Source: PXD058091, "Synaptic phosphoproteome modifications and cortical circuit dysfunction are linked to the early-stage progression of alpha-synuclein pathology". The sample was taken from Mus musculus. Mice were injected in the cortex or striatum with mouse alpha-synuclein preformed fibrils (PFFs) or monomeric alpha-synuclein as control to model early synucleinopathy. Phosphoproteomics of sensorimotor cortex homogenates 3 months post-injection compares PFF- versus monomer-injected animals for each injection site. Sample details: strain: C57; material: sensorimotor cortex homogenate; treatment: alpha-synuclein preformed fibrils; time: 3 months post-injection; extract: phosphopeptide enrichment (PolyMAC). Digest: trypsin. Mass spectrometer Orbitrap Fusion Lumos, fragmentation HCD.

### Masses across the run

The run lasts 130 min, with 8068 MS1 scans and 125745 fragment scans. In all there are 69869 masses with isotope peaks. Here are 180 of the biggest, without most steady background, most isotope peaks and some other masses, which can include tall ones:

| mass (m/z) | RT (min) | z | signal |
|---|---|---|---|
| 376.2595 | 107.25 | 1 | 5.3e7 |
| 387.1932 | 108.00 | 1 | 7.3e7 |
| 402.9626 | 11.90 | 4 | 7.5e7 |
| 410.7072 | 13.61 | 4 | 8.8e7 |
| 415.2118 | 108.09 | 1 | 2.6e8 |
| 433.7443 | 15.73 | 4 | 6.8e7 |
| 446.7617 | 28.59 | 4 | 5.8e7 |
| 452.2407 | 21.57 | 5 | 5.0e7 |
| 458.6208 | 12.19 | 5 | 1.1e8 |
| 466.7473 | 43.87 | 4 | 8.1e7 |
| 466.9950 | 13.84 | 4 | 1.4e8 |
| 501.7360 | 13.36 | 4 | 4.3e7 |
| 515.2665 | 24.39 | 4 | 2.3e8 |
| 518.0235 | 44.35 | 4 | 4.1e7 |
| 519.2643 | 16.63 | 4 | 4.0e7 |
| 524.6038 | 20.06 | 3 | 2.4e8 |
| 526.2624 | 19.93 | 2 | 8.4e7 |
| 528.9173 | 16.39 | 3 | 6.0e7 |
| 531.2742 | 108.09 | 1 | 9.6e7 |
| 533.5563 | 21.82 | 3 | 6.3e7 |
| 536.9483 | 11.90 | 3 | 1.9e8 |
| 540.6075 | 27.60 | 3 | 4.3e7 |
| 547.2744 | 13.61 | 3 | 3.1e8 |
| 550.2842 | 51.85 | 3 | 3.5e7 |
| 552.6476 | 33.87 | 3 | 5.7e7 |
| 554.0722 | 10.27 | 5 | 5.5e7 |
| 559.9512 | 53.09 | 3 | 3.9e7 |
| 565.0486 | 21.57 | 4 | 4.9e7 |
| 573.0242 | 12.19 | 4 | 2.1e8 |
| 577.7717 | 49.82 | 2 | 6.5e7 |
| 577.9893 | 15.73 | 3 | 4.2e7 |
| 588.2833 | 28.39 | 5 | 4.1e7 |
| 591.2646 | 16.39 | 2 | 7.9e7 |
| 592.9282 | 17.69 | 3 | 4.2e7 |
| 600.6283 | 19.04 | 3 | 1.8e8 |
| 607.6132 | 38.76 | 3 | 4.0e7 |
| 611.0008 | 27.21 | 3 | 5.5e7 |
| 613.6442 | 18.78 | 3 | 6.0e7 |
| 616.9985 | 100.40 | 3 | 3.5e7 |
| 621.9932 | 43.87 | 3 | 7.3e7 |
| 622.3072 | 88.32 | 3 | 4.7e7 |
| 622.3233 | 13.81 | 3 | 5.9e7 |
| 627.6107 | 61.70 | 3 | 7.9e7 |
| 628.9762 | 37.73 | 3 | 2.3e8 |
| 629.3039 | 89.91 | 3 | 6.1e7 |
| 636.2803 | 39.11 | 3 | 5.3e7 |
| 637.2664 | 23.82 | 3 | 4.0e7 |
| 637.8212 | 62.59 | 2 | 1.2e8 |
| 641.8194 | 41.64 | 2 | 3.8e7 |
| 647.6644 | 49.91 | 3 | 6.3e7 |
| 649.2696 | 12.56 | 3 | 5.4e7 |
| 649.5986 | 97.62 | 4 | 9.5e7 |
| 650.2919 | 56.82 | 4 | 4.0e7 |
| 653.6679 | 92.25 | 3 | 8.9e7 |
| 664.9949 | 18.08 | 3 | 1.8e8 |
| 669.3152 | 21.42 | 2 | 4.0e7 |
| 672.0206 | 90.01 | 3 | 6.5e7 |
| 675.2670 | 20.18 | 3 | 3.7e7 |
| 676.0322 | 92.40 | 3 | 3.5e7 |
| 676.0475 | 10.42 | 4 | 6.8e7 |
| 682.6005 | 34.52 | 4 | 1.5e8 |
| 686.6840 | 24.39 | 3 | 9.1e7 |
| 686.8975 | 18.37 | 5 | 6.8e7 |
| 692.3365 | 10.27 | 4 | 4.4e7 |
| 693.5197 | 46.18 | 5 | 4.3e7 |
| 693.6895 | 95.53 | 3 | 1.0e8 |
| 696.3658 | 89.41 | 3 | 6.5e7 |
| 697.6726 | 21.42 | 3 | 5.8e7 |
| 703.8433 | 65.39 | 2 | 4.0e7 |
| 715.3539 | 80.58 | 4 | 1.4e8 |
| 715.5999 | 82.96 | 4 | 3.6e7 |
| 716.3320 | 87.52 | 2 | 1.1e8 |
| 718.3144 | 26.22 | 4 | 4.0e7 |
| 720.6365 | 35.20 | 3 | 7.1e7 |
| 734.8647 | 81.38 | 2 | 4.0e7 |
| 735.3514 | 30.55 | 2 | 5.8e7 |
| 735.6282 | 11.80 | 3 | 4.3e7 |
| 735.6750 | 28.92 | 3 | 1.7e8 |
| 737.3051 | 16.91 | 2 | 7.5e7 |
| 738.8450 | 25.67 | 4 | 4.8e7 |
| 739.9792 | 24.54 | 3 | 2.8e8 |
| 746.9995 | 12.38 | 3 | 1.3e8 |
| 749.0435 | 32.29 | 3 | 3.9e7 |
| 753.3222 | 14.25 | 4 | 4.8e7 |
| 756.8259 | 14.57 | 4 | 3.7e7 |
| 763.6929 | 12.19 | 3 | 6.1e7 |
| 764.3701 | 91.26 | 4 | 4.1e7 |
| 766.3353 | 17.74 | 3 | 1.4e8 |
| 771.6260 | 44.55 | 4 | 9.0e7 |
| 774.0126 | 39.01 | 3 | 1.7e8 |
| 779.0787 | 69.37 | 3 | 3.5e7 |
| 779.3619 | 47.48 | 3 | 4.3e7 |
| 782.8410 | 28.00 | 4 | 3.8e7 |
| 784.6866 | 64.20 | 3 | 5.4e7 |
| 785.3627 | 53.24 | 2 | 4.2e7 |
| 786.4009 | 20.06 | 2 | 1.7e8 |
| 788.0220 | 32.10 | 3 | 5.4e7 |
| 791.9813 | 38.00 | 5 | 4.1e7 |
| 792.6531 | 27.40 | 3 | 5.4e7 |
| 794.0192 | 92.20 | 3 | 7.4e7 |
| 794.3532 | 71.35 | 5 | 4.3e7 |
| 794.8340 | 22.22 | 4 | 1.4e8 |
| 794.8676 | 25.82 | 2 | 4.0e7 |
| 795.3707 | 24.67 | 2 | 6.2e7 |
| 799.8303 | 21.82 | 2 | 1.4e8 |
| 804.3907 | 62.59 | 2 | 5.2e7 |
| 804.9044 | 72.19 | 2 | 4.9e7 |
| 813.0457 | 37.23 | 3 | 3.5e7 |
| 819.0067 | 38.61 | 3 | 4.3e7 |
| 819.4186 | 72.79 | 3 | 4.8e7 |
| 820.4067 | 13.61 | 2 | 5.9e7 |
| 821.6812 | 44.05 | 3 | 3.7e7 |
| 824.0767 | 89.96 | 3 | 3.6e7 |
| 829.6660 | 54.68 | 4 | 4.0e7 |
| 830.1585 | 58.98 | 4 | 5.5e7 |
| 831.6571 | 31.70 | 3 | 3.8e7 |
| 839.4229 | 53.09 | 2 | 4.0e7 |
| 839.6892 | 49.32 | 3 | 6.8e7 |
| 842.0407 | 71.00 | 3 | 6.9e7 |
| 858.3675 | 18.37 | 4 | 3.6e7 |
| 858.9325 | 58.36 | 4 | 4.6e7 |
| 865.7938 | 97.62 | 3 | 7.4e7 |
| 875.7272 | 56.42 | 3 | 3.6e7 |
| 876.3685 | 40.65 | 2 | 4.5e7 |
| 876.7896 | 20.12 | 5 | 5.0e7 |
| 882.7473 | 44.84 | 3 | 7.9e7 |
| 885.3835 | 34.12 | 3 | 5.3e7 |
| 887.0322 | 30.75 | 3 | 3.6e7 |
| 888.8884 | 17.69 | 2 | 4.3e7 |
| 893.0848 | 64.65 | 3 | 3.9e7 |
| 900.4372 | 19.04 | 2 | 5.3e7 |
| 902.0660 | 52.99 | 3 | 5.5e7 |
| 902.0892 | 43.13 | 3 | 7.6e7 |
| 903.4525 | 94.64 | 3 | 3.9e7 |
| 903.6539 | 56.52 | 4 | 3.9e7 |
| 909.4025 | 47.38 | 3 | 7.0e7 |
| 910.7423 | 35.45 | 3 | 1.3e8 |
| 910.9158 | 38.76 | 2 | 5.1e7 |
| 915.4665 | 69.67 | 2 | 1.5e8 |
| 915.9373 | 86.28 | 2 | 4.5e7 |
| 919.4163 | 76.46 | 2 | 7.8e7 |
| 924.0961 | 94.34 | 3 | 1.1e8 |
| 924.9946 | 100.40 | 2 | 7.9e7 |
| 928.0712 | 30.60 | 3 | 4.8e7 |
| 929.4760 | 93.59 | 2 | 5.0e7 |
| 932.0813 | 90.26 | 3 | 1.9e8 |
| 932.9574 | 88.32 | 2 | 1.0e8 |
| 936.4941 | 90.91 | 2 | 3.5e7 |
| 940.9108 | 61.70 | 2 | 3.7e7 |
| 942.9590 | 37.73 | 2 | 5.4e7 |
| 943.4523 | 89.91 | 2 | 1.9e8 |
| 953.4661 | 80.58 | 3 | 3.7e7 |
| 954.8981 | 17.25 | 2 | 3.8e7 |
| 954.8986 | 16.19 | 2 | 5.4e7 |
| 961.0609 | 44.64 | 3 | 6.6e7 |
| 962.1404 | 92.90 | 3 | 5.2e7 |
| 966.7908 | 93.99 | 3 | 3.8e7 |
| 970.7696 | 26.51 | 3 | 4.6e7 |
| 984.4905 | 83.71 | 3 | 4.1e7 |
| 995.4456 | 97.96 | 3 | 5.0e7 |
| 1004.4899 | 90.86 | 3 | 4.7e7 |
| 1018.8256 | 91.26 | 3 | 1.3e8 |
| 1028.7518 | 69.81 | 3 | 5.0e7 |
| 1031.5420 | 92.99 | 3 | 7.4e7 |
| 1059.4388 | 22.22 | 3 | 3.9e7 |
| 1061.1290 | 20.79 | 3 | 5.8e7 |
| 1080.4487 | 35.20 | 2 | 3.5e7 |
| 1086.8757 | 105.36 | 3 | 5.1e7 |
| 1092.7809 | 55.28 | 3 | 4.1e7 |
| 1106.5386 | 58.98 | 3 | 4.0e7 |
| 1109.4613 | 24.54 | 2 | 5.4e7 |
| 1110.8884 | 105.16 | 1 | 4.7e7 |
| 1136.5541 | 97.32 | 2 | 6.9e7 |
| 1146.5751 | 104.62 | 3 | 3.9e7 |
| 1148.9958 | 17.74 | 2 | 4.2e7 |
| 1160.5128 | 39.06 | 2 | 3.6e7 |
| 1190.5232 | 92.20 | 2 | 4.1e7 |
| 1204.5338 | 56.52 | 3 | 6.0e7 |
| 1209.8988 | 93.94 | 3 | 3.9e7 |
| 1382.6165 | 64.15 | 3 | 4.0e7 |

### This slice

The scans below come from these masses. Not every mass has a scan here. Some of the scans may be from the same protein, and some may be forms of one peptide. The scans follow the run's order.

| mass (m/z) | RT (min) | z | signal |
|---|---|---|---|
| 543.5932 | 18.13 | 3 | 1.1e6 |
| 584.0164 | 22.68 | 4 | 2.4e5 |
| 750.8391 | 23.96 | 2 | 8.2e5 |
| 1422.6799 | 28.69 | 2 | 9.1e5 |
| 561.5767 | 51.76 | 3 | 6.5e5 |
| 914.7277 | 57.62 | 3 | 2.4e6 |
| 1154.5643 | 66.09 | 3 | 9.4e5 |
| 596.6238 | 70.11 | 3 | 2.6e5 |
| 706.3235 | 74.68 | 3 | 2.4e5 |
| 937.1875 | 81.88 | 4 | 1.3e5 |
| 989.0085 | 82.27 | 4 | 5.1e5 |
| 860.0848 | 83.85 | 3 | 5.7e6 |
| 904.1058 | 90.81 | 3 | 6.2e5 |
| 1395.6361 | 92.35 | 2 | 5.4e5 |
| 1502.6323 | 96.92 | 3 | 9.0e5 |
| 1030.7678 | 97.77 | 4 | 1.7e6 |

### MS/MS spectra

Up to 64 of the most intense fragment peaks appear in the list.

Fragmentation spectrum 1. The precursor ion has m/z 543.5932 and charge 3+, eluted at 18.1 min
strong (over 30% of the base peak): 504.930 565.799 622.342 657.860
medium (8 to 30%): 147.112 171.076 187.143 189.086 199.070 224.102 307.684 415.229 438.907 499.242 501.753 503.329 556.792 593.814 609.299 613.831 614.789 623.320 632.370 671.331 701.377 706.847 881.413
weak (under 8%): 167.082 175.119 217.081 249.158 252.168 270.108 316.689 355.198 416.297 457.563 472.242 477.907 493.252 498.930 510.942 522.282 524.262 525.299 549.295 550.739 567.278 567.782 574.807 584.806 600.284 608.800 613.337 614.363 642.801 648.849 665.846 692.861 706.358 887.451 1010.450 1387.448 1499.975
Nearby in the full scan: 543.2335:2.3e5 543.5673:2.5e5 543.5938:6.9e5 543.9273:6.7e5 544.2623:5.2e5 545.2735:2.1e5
What it could be:
1. ESALSRAS[+79.9663]DESLRK, 95%
Fragment ions: 147.11 is y1 | 416.30 is y3 | 503.33 is y4 | 252.17 is y4++ | 632.37 is y5 | 316.69 is y5++ | 614.79 is y10++ | 671.33 is y11++ | 706.85 is y12++ | 217.08 is b2 | 614.36 is y5-H2O | 307.68 is y5-H2O++ | 887.45 is y8-H3PO4 | 522.28 is y9-H3PO4++ | 565.80 is y10-H3PO4++ | 622.34 is y11-H3PO4++ | 657.86 is y12-H3PO4++ | 701.38 is y13-H3PO4++ | 199.07 is b2-H2O | 270.11 is b3-H2O | 189.09 is a2

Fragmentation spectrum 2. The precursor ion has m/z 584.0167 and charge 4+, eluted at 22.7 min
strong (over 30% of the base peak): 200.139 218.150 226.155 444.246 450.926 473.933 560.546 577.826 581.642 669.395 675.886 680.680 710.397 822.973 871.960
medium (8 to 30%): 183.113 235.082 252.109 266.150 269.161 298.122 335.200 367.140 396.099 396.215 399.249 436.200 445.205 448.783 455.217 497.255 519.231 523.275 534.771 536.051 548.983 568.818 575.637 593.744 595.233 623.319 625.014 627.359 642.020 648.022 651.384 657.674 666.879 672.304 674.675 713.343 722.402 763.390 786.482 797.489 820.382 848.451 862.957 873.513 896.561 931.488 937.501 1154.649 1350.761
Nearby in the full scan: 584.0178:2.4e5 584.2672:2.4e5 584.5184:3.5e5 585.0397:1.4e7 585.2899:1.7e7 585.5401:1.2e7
What it could be:
1. NHPGSDTS[+79.9663]PEAEASSGGGGVALKK, 30%
2. NHPGS[+79.9663]DTSPEAEASSGGGGVALKK, 10%
3. NHPGSDT[+79.9663]SPEAEASSGGGGVALKK, 10%
4. something unlisted, 50%
Fragment ions under the best match: 786.48 is y9 | 873.51 is y10 | 252.11 is b2 | 235.08 is b2-NH3

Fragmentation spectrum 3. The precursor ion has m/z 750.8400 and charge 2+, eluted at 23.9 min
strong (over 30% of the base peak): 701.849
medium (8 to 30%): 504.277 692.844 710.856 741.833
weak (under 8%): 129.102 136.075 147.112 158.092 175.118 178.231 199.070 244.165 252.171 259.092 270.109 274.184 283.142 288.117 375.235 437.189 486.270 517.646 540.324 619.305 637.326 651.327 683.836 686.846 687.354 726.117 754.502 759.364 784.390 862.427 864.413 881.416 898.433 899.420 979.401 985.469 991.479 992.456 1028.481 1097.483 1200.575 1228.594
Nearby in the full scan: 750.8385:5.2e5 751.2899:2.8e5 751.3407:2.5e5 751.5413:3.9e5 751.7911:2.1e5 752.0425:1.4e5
What it could be:
1. ESALSRAS[+79.9663]DESLR, 70%
2. ESALS[+79.9663]RASDESLR, 25%
Fragment ions under the best match: 175.12 is y1 | 375.24 is y3 | 504.28 is y4 | 619.31 is y5 | 288.12 is b3 | 158.09 is y1-NH3 | 486.27 is y4-H2O | 759.36 is y7-H3PO4 | 637.33 is y12-H3PO4++ | 199.07 is b2-H2O | 270.11 is b3-H2O | 784.39 is b8-H3PO4 | 899.42 is b9-H3PO4 | 701.85 is prec-H3PO4++ | 741.83 is prec-H2O++

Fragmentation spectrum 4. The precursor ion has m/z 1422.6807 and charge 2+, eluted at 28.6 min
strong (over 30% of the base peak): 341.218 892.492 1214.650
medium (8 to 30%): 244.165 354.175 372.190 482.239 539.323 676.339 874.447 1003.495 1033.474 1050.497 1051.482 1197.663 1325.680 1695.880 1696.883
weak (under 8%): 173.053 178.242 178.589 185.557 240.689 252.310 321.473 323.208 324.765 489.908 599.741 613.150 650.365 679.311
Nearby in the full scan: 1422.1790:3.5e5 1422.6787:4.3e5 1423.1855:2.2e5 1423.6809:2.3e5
What it could be:
1. GSGVAQS[+79.9663]PQQQPQQQPPQPQQPTPPK selected as M+1, 80%
2. GS[+79.9663]GVAQSPQQQPQQQPPQPQQPTPPK selected as M+1, 10%
Fragment ions under the best match: 244.17 is y2 | 341.22 is y3 | 539.32 is y5 | 892.49 is y8 | 1214.65 is y11 | 1695.88 is y15 | 372.19 is b5 | 323.21 is y3-H2O | 1325.68 is y12-NH3 | 354.18 is b5-H2O | 482.24 is b6-H2O | 1050.50 is b11-H3PO4 | 676.34 is internal PQQQPP | 1696.88 is y15 13C

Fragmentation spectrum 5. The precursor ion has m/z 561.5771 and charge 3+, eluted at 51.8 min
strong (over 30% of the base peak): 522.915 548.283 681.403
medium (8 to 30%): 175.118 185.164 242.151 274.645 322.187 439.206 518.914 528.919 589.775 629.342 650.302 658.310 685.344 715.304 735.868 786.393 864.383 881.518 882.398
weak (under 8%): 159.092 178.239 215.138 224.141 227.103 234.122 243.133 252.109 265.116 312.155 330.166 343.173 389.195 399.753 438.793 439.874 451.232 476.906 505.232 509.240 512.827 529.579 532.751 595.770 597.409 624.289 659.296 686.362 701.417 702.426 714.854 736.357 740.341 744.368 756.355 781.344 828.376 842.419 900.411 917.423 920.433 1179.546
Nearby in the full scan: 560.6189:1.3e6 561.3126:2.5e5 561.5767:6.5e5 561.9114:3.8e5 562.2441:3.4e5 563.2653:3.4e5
What it could be:
1. SS[+79.9663]IHNFMTHPEFR, 55%
2. S[+79.9663]SIHNFMTHPEFR, 45%
Fragment ions under the best match: 175.12 is y1 | 322.19 is y2 | 451.23 is y3 | 548.28 is y4 | 274.65 is y4++ | 685.34 is y5 | 343.17 is y5++ | 786.39 is y6 | 917.42 is y7 | 532.75 is y8++ | 589.78 is y9++ | 658.31 is y10++ | 439.21 is y10+++ | 714.85 is y11++ | 900.41 is b8-H3PO4 | 528.92 is prec-H3PO4+++

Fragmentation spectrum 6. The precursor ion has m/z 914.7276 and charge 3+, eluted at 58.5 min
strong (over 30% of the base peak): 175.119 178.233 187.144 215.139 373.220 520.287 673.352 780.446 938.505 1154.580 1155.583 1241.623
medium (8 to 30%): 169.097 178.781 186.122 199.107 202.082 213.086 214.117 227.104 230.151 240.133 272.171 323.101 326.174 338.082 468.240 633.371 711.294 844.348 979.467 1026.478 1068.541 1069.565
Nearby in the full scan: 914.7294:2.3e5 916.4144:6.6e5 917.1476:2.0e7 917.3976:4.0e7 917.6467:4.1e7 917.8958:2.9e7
What it could be:
1. QGSRESTDGS[+79.9663]TNSNSSEGTFIFPTR, 20%
2. QGSRESTDGSTNS[+79.9663]NSSEGTFIFPTR, 20%
3. QGSRESTDGST[+79.9663]NSNSSEGTFIFPTR, 10%
4. QGSRESTDGSTNSNS[+79.9663]SEGTFIFPTR, 10%
5. something unlisted, 40%
Fragment ions under the best match: 175.12 is y1 | 373.22 is y3 | 520.29 is y4 | 633.37 is y5 | 780.45 is y6 | 938.51 is y8 | 1154.58 is y10 | 1241.62 is y11 | 844.35 is b8-NH3

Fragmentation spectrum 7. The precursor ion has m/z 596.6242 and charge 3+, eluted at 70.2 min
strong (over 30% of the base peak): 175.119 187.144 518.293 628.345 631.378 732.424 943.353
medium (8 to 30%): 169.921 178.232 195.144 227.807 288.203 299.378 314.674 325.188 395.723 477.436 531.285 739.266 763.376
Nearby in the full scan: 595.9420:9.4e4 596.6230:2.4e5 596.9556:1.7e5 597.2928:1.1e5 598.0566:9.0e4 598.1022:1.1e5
What it could be:
1. EANHDGDFGITLTELR, 90%
Fragment ions: 175.12 is y1 | 288.20 is y2 | 518.29 is y4 | 631.38 is y5 | 732.42 is y6 | 739.27 is b7 | 943.35 is b9

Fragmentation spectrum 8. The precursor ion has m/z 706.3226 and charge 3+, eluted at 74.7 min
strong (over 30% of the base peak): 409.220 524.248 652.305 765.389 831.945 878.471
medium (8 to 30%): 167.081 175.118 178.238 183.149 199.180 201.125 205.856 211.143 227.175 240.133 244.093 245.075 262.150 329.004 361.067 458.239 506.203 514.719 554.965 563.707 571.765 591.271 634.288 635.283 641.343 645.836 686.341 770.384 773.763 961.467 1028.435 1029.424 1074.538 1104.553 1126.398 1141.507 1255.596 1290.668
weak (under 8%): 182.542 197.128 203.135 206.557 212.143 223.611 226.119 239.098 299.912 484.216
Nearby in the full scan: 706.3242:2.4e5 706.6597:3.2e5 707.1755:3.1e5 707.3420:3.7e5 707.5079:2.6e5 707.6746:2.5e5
What it could be:
1. GGSKQQS[+79.9663]EEDLLLQDFSR, 90%
2. GGS[+79.9663]KQQSEEDLLLQDFSR, 5%
Fragment ions under the best match: 175.12 is y1 | 262.15 is y2 | 409.22 is y3 | 524.25 is y4 | 652.31 is y5 | 765.39 is y6 | 878.47 is y7 | 458.24 is b5 | 1126.40 is b10 | 563.71 is b10++ | 634.29 is y5-H2O | 635.28 is y5-NH3 | 1028.44 is b10-H3PO4 | 514.72 is b10-H3PO4++ | 1141.51 is b11-H3PO4 | 199.18 is internal LL-CO | 227.18 is internal LL | 244.09 is internal QD | 245.08 is internal ED

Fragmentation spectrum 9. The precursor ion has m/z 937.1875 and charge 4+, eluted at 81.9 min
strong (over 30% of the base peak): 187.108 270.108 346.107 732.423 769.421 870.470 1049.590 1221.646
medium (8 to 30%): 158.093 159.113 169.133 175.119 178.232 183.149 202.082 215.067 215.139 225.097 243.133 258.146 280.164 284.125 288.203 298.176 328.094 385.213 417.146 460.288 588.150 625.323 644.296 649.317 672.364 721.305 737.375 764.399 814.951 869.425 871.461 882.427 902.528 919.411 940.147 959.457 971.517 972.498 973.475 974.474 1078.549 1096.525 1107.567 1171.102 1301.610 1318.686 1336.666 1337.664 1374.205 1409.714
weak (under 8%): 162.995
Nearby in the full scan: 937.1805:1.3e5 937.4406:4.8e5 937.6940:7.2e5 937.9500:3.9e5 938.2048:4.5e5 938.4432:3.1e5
What it could be:
1. [+42.0106]-GDMANNS[+79.9663]VAYSGVKNSLKEANHDGDFGITLTELR, 45%
2. [+42.0106]-GDMANNSVAY[+79.9663]SGVKNSLKEANHDGDFGITLTELR, 15%
3. [+42.0106]-GDMANNSVAYS[+79.9663]GVKNSLKEANHDGDFGITLTELR, 15%
4. [+42.0106]-GDMANNSVAYSGVKNS[+79.9663]LKEANHDGDFGITLTELR, 10%
Fragment ions under the best match: 175.12 is y1 | 288.20 is y2 | 732.42 is y6 | 902.53 is y8 | 1049.59 is y9 | 1221.65 is y11 | 1336.67 is y12 | 737.38 is y13++ | 215.07 is b2 | 346.11 is b3 | 417.15 is b4 | 158.09 is y1-NH3 | 1171.10 is y21-NH3++ | 1374.21 is y25-NH3++ | 1409.71 is y26-NH3++ | 328.09 is b3-H2O | 1337.66 is y12 13C

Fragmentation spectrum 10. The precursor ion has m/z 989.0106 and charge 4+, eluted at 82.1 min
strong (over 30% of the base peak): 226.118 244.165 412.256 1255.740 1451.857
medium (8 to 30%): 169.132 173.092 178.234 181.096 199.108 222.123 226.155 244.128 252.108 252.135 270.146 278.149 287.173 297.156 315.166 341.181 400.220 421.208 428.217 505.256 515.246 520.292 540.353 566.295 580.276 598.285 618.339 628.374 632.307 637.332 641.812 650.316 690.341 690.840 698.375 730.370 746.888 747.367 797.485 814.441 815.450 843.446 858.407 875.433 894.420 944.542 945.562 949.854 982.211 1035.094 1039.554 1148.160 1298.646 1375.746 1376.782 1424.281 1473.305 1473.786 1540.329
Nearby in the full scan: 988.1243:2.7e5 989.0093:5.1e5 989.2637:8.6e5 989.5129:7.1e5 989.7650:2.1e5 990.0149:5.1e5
What it could be:
1. ATAAPTAASST[+79.9663]PPPEGATPQPGVHNLPVPTLFGTVKPAPK, 40%
2. ATAAPTAASS[+79.9663]TPPPEGATPQPGVHNLPVPTLFGTVKPAPK, 15%
3. ATAAPTAASSTPPPEGAT[+79.9663]PQPGVHNLPVPTLFGTVKPAPK, 15%
4. ATAAPT[+79.9663]AASSTPPPEGATPQPGVHNLPVPTLFGTVKPAPK, 10%
5. something unlisted, 20%
Fragment ions under the best match: 244.17 is y2 | 412.26 is y4 | 540.35 is y5 | 797.49 is y8 | 1255.74 is y12 | 628.37 is y12++ | 1451.86 is y14 | 1035.09 is y20++ | 173.09 is b2 | 244.13 is b3 | 315.17 is b4 | 226.16 is y2-H2O | 226.12 is b3-H2O | 297.16 is b4-H2O | 566.30 is b7-H2O | 637.33 is b8-H2O | 287.17 is a4 | 181.10 is internal PT-H2O | 199.11 is internal PT | 252.11 is internal HN | 252.14 is internal APT-H2O | 270.15 is internal APT | 341.18 is internal TAAP | 421.21 is internal PPPE | 515.25 is internal PTAASS

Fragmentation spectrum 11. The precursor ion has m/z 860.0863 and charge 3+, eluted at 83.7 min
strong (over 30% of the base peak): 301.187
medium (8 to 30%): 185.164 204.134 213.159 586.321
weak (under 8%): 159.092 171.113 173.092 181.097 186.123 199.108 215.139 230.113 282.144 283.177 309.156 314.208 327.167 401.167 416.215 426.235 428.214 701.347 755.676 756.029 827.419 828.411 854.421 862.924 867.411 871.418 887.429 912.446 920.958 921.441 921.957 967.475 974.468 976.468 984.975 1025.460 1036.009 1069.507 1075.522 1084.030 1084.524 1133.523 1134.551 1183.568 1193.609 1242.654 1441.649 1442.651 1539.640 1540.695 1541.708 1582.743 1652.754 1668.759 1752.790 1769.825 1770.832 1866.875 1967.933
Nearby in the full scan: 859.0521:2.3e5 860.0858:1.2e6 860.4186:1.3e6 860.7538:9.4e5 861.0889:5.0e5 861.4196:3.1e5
What it could be:
1. VLTPTQVMNRPSS[+79.9663]ISWDGLDPGK, 50%
2. VLTPTQVMNRPS[+79.9663]SISWDGLDPGK, 45%
Fragment ions under the best match: 204.13 is y2 | 301.19 is y3 | 416.22 is y4 | 586.32 is y6 | 701.35 is y7 | 887.43 is y8 | 974.47 is y9 | 213.16 is b2 | 314.21 is b3 | 186.12 is y2-H2O | 283.18 is y3-H2O | 871.42 is y16-H3PO4++ | 920.96 is y17-H3PO4++ | 984.98 is y18-H3PO4++ | 1084.03 is y20-H3PO4++ | 1134.55 is y21-H3PO4++ | 185.16 is a2 | 827.42 is prec-H3PO4+++ | 854.42 is prec-NH3+++ | 171.11 is internal GL | 181.10 is internal TP-H2O | 199.11 is internal TP | 215.14 is internal LT | 230.11 is internal TQ | 309.16 is internal PTQ-H2O | 327.17 is internal PTQ | 401.17 is internal DGLD | 426.24 is internal PTQV | 428.21 is internal TPTQ | 159.09 is imm. W | 1084.52 is y20-H3PO4++ 13C

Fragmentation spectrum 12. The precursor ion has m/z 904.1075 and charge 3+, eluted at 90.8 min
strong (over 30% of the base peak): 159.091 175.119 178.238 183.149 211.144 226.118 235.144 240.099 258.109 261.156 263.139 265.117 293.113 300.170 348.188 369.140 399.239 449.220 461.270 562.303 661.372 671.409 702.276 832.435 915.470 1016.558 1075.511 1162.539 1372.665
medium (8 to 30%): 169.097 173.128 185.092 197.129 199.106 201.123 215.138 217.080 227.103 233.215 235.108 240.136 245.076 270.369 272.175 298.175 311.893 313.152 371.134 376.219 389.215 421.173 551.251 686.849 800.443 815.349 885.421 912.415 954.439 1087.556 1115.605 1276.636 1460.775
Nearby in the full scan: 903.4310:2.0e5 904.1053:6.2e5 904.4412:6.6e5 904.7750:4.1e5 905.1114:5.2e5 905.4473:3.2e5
What it could be:
1. YVWLVYEQEQPLSC[+57.0215]DEPILSNK, 99%
Fragment ions: 261.16 is y2 | 348.19 is y3 | 461.27 is y4 | 671.41 is y6 | 800.44 is y7 | 915.47 is y8 | 1075.51 is y9 | 1162.54 is y10 | 1372.67 is y12 | 686.85 is y12++ | 263.14 is b2 | 449.22 is b3 | 562.30 is b4 | 661.37 is b5 | 235.14 is a2 | 173.13 is internal LS-CO | 183.15 is internal PL-CO | 199.11 is internal EP-CO | 201.12 is internal LS | 211.14 is internal PL | 217.08 is internal DE-CO | 226.12 is internal QP | 227.10 is internal EP | 240.10 is internal EQ-H2O | 245.08 is internal DE | 258.11 is internal EQ | 265.12 is internal YE-CO | 272.18 is internal WL-CO | 293.11 is internal YE | 298.18 is internal PLS | 300.17 is internal WL | 399.24 is internal VWL | 421.17 is internal YEQ | 702.28 is internal PLSC[+57.0215]DE | 159.09 is imm. W

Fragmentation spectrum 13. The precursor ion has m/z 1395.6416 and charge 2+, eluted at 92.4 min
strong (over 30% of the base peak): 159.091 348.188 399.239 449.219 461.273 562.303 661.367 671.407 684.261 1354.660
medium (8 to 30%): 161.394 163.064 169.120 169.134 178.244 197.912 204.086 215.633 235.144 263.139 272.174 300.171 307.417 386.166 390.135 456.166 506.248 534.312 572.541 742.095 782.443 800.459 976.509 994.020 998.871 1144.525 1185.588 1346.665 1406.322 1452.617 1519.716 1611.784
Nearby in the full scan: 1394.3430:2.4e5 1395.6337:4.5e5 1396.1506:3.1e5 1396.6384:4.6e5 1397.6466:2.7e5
Against scan 12, this peptide measures about 79.97 Da heavier. Recurring here: that scan's b2, b3, b4, b5, y3, y4, y6 and y7.
What it could be:
1. YVWLVYEQEQPLS[+79.9663]C[+57.0215]DEPILSNK, 99%
Fragment ions: 348.19 is y3 | 461.27 is y4 | 671.41 is y6 | 800.46 is y7 | 263.14 is b2 | 449.22 is b3 | 562.30 is b4 | 661.37 is b5 | 782.44 is y7-H2O | 1144.53 is y10-H3PO4 | 1354.66 is y12-H3PO4 | 1611.78 is y14-H3PO4 | 235.14 is a2 | 534.31 is a4 | 1346.67 is prec-H3PO4++ | 272.17 is internal WL-CO | 300.17 is internal WL | 386.17 is internal QEQ | 399.24 is internal VWL | 159.09 is imm. W

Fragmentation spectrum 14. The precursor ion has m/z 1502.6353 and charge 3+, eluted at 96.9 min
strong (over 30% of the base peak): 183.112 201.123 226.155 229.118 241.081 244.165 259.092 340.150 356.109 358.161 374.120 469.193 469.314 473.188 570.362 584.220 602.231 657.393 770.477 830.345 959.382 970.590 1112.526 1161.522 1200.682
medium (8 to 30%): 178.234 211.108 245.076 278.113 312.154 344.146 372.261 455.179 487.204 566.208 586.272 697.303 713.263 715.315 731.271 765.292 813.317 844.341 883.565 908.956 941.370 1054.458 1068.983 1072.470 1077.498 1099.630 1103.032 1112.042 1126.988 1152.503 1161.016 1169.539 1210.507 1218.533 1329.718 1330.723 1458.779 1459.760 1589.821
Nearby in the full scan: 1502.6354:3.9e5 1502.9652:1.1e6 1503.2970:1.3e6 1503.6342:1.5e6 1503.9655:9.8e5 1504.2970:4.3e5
What it could be:
1. EVEEDLDELYDSLEMYNPS[+79.9663]DS[+79.9663]GPEMEETESILSTPKPK, 65%
2. EVEEDLDELYDS[+79.9663]LEMYNPS[+79.9663]DSGPEMEETESILSTPKPK, 5%
3. something unlisted, 30%
Fragment ions under the best match: 244.17 is y2 | 372.26 is y3 | 469.31 is y4 | 570.36 is y5 | 657.39 is y6 | 770.48 is y7 | 883.57 is y8 | 970.59 is y9 | 1099.63 is y10 | 1200.68 is y11 | 1329.72 is y12 | 1458.78 is y13 | 1589.82 is y14 | 229.12 is b2 | 358.16 is b3 | 487.20 is b4 | 602.23 is b5 | 715.32 is b6 | 830.35 is b7 | 959.38 is b8 | 1072.47 is b9 | 226.16 is y2-H2O | 1068.98 is y19-H2O++ | 1161.02 is y21-H3PO4++ | 211.11 is b2-H2O | 340.15 is b3-H2O | 469.19 is b4-H2O | 584.22 is b5-H2O | 697.30 is b6-H2O | 941.37 is b8-H2O | 1054.46 is b9-H2O | 201.12 is a2 | 241.08 is internal EE-H2O | 245.08 is internal ED | 259.09 is internal EE | 278.11 is internal YN | 344.15 is internal DLD | 356.11 is internal EED-H2O | 374.12 is internal EED | 473.19 is internal VEED | 1161.52 is y21-H3PO4++ 13C | 1330.72 is y12 13C

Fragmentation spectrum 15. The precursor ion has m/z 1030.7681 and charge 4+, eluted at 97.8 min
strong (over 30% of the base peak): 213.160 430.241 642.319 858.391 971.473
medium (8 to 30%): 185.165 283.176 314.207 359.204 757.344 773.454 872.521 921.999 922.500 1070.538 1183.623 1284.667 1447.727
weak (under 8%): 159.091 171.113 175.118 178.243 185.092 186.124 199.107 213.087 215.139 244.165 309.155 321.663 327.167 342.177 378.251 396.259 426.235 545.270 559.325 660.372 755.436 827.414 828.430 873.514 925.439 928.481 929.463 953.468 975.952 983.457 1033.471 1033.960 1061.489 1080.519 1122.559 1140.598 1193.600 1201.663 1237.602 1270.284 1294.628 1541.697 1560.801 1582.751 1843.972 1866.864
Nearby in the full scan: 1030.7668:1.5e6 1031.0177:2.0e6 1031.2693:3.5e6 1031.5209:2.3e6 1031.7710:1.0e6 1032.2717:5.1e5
What it could be:
1. VLTPTQVMNRPSSIS[+79.9663]WDGLDPGKLYTLVLTDPDAPSR, 30%
2. VLTPTQVMNRPSS[+79.9663]ISWDGLDPGKLYTLVLTDPDAPSR, 25%
3. VLTPTQVMNRPS[+79.9663]SISWDGLDPGKLYTLVLTDPDAPSR, 25%
4. VLTPT[+79.9663]QVMNRPSSISWDGLDPGKLYTLVLTDPDAPSR, 10%
Fragment ions under the best match: 175.12 is y1 | 359.20 is y3 | 430.24 is y4 | 545.27 is y5 | 642.32 is y6 | 321.66 is y6++ | 757.34 is y7 | 858.39 is y8 | 971.47 is y9 | 1070.54 is y10 | 1183.62 is y11 | 1284.67 is y12 | 1447.73 is y13 | 1560.80 is y14 | 922.00 is y17++ | 213.16 is b2 | 314.21 is b3 | 1140.60 is b10 | 342.18 is y3-NH3 | 953.47 is y9-H2O | 185.17 is a2 | 171.11 is internal GL | 185.09 is internal PS | 186.12 is internal GK | 199.11 is internal TP | 213.09 is internal DP | 215.14 is internal LT | 283.18 is internal PGK | 309.16 is internal PTQ-H2O | 327.17 is internal PTQ | 396.26 is internal PGKL | 426.24 is internal PTQV | 559.33 is internal PGKLY | 660.37 is internal PGKLYT | 159.09 is imm. W | 922.50 is y17++ 13C

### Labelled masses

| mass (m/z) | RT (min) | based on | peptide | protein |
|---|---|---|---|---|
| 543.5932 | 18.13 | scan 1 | ESALSRAS[+79.9663]DESLRK | Slc20a2 |
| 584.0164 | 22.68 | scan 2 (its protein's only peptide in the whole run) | NHPGSDTS[+79.9663]PEAEASSGGGGVALKK (only a guess) | Slc7a8, if the peptide is right (rests on one peptide) |
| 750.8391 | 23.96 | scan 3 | ESALSRAS[+79.9663]DESLR (site uncertain) | Slc20a2 |
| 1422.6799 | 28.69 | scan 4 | GSGVAQS[+79.9663]PQQQPQQQPPQPQQPTPPK selected as M+1 (site uncertain) | Pacs1 |
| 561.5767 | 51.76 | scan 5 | SS[+79.9663]IHNFMTHPEFR (site uncertain) | Atp2b1 |
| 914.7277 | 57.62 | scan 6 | QGSRESTDGS[+79.9663]TNSNSSEGTFIFPTR (only a guess) | Rims3, if the peptide is right |
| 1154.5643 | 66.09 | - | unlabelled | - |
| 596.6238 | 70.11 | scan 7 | EANHDGDFGITLTELR | Atp2b1 |
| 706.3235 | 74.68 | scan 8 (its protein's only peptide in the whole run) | GGSKQQS[+79.9663]EEDLLLQDFSR (site uncertain) | Ssr3 (rests on one peptide) |
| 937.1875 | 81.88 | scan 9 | [+42.0106]-GDMANNS[+79.9663]VAYSGVKNSLKEANHDGDFGITLTELR (site uncertain) | Atp2b1 |
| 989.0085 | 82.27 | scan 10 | ATAAPTAASST[+79.9663]PPPEGATPQPGVHNLPVPTLFGTVKPAPK (only a guess) | Zc3h4, if the peptide is right |
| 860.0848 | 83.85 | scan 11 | VLTPTQVMNRPSS[+79.9663]ISWDGLDPGK (site uncertain) | Pebp1 |
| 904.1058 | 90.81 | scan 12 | YVWLVYEQEQPLSC[+57.0215]DEPILSNK | Pebp1 |
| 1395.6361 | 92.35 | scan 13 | YVWLVYEQEQPLS[+79.9663]C[+57.0215]DEPILSNK | Pebp1 |
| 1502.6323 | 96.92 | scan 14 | EVEEDLDELYDSLEMYNPS[+79.9663]DS[+79.9663]GPEMEETESILSTPKPK (uncertain) | Pacs1, if the peptide is right |
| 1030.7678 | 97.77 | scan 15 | VLTPTQVMNRPSSIS[+79.9663]WDGLDPGKLYTLVLTDPDAPSR (site uncertain) | Pebp1 |

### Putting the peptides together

- Scans 1 and 3: 2 peptides of Sodium-dependent phosphate transporter 2 (Slc20a2, Q80UP8). These scans cover residues 249-262 of its 656 residues.
- Scans 5, 7 and 9: 3 peptides of Plasma membrane calcium-transporting ATPase 1 (Atp2b1, G5E829). These scans cover residues 2-35 and 1139-1151 of its 1220 residues.
- Scans 11, 12, 13 and 15: 3 peptides of Phosphatidylethanolamine-binding protein 1 (Pebp1, P70296). These scans cover residues 40-76 and 120-141 of its 187 residues.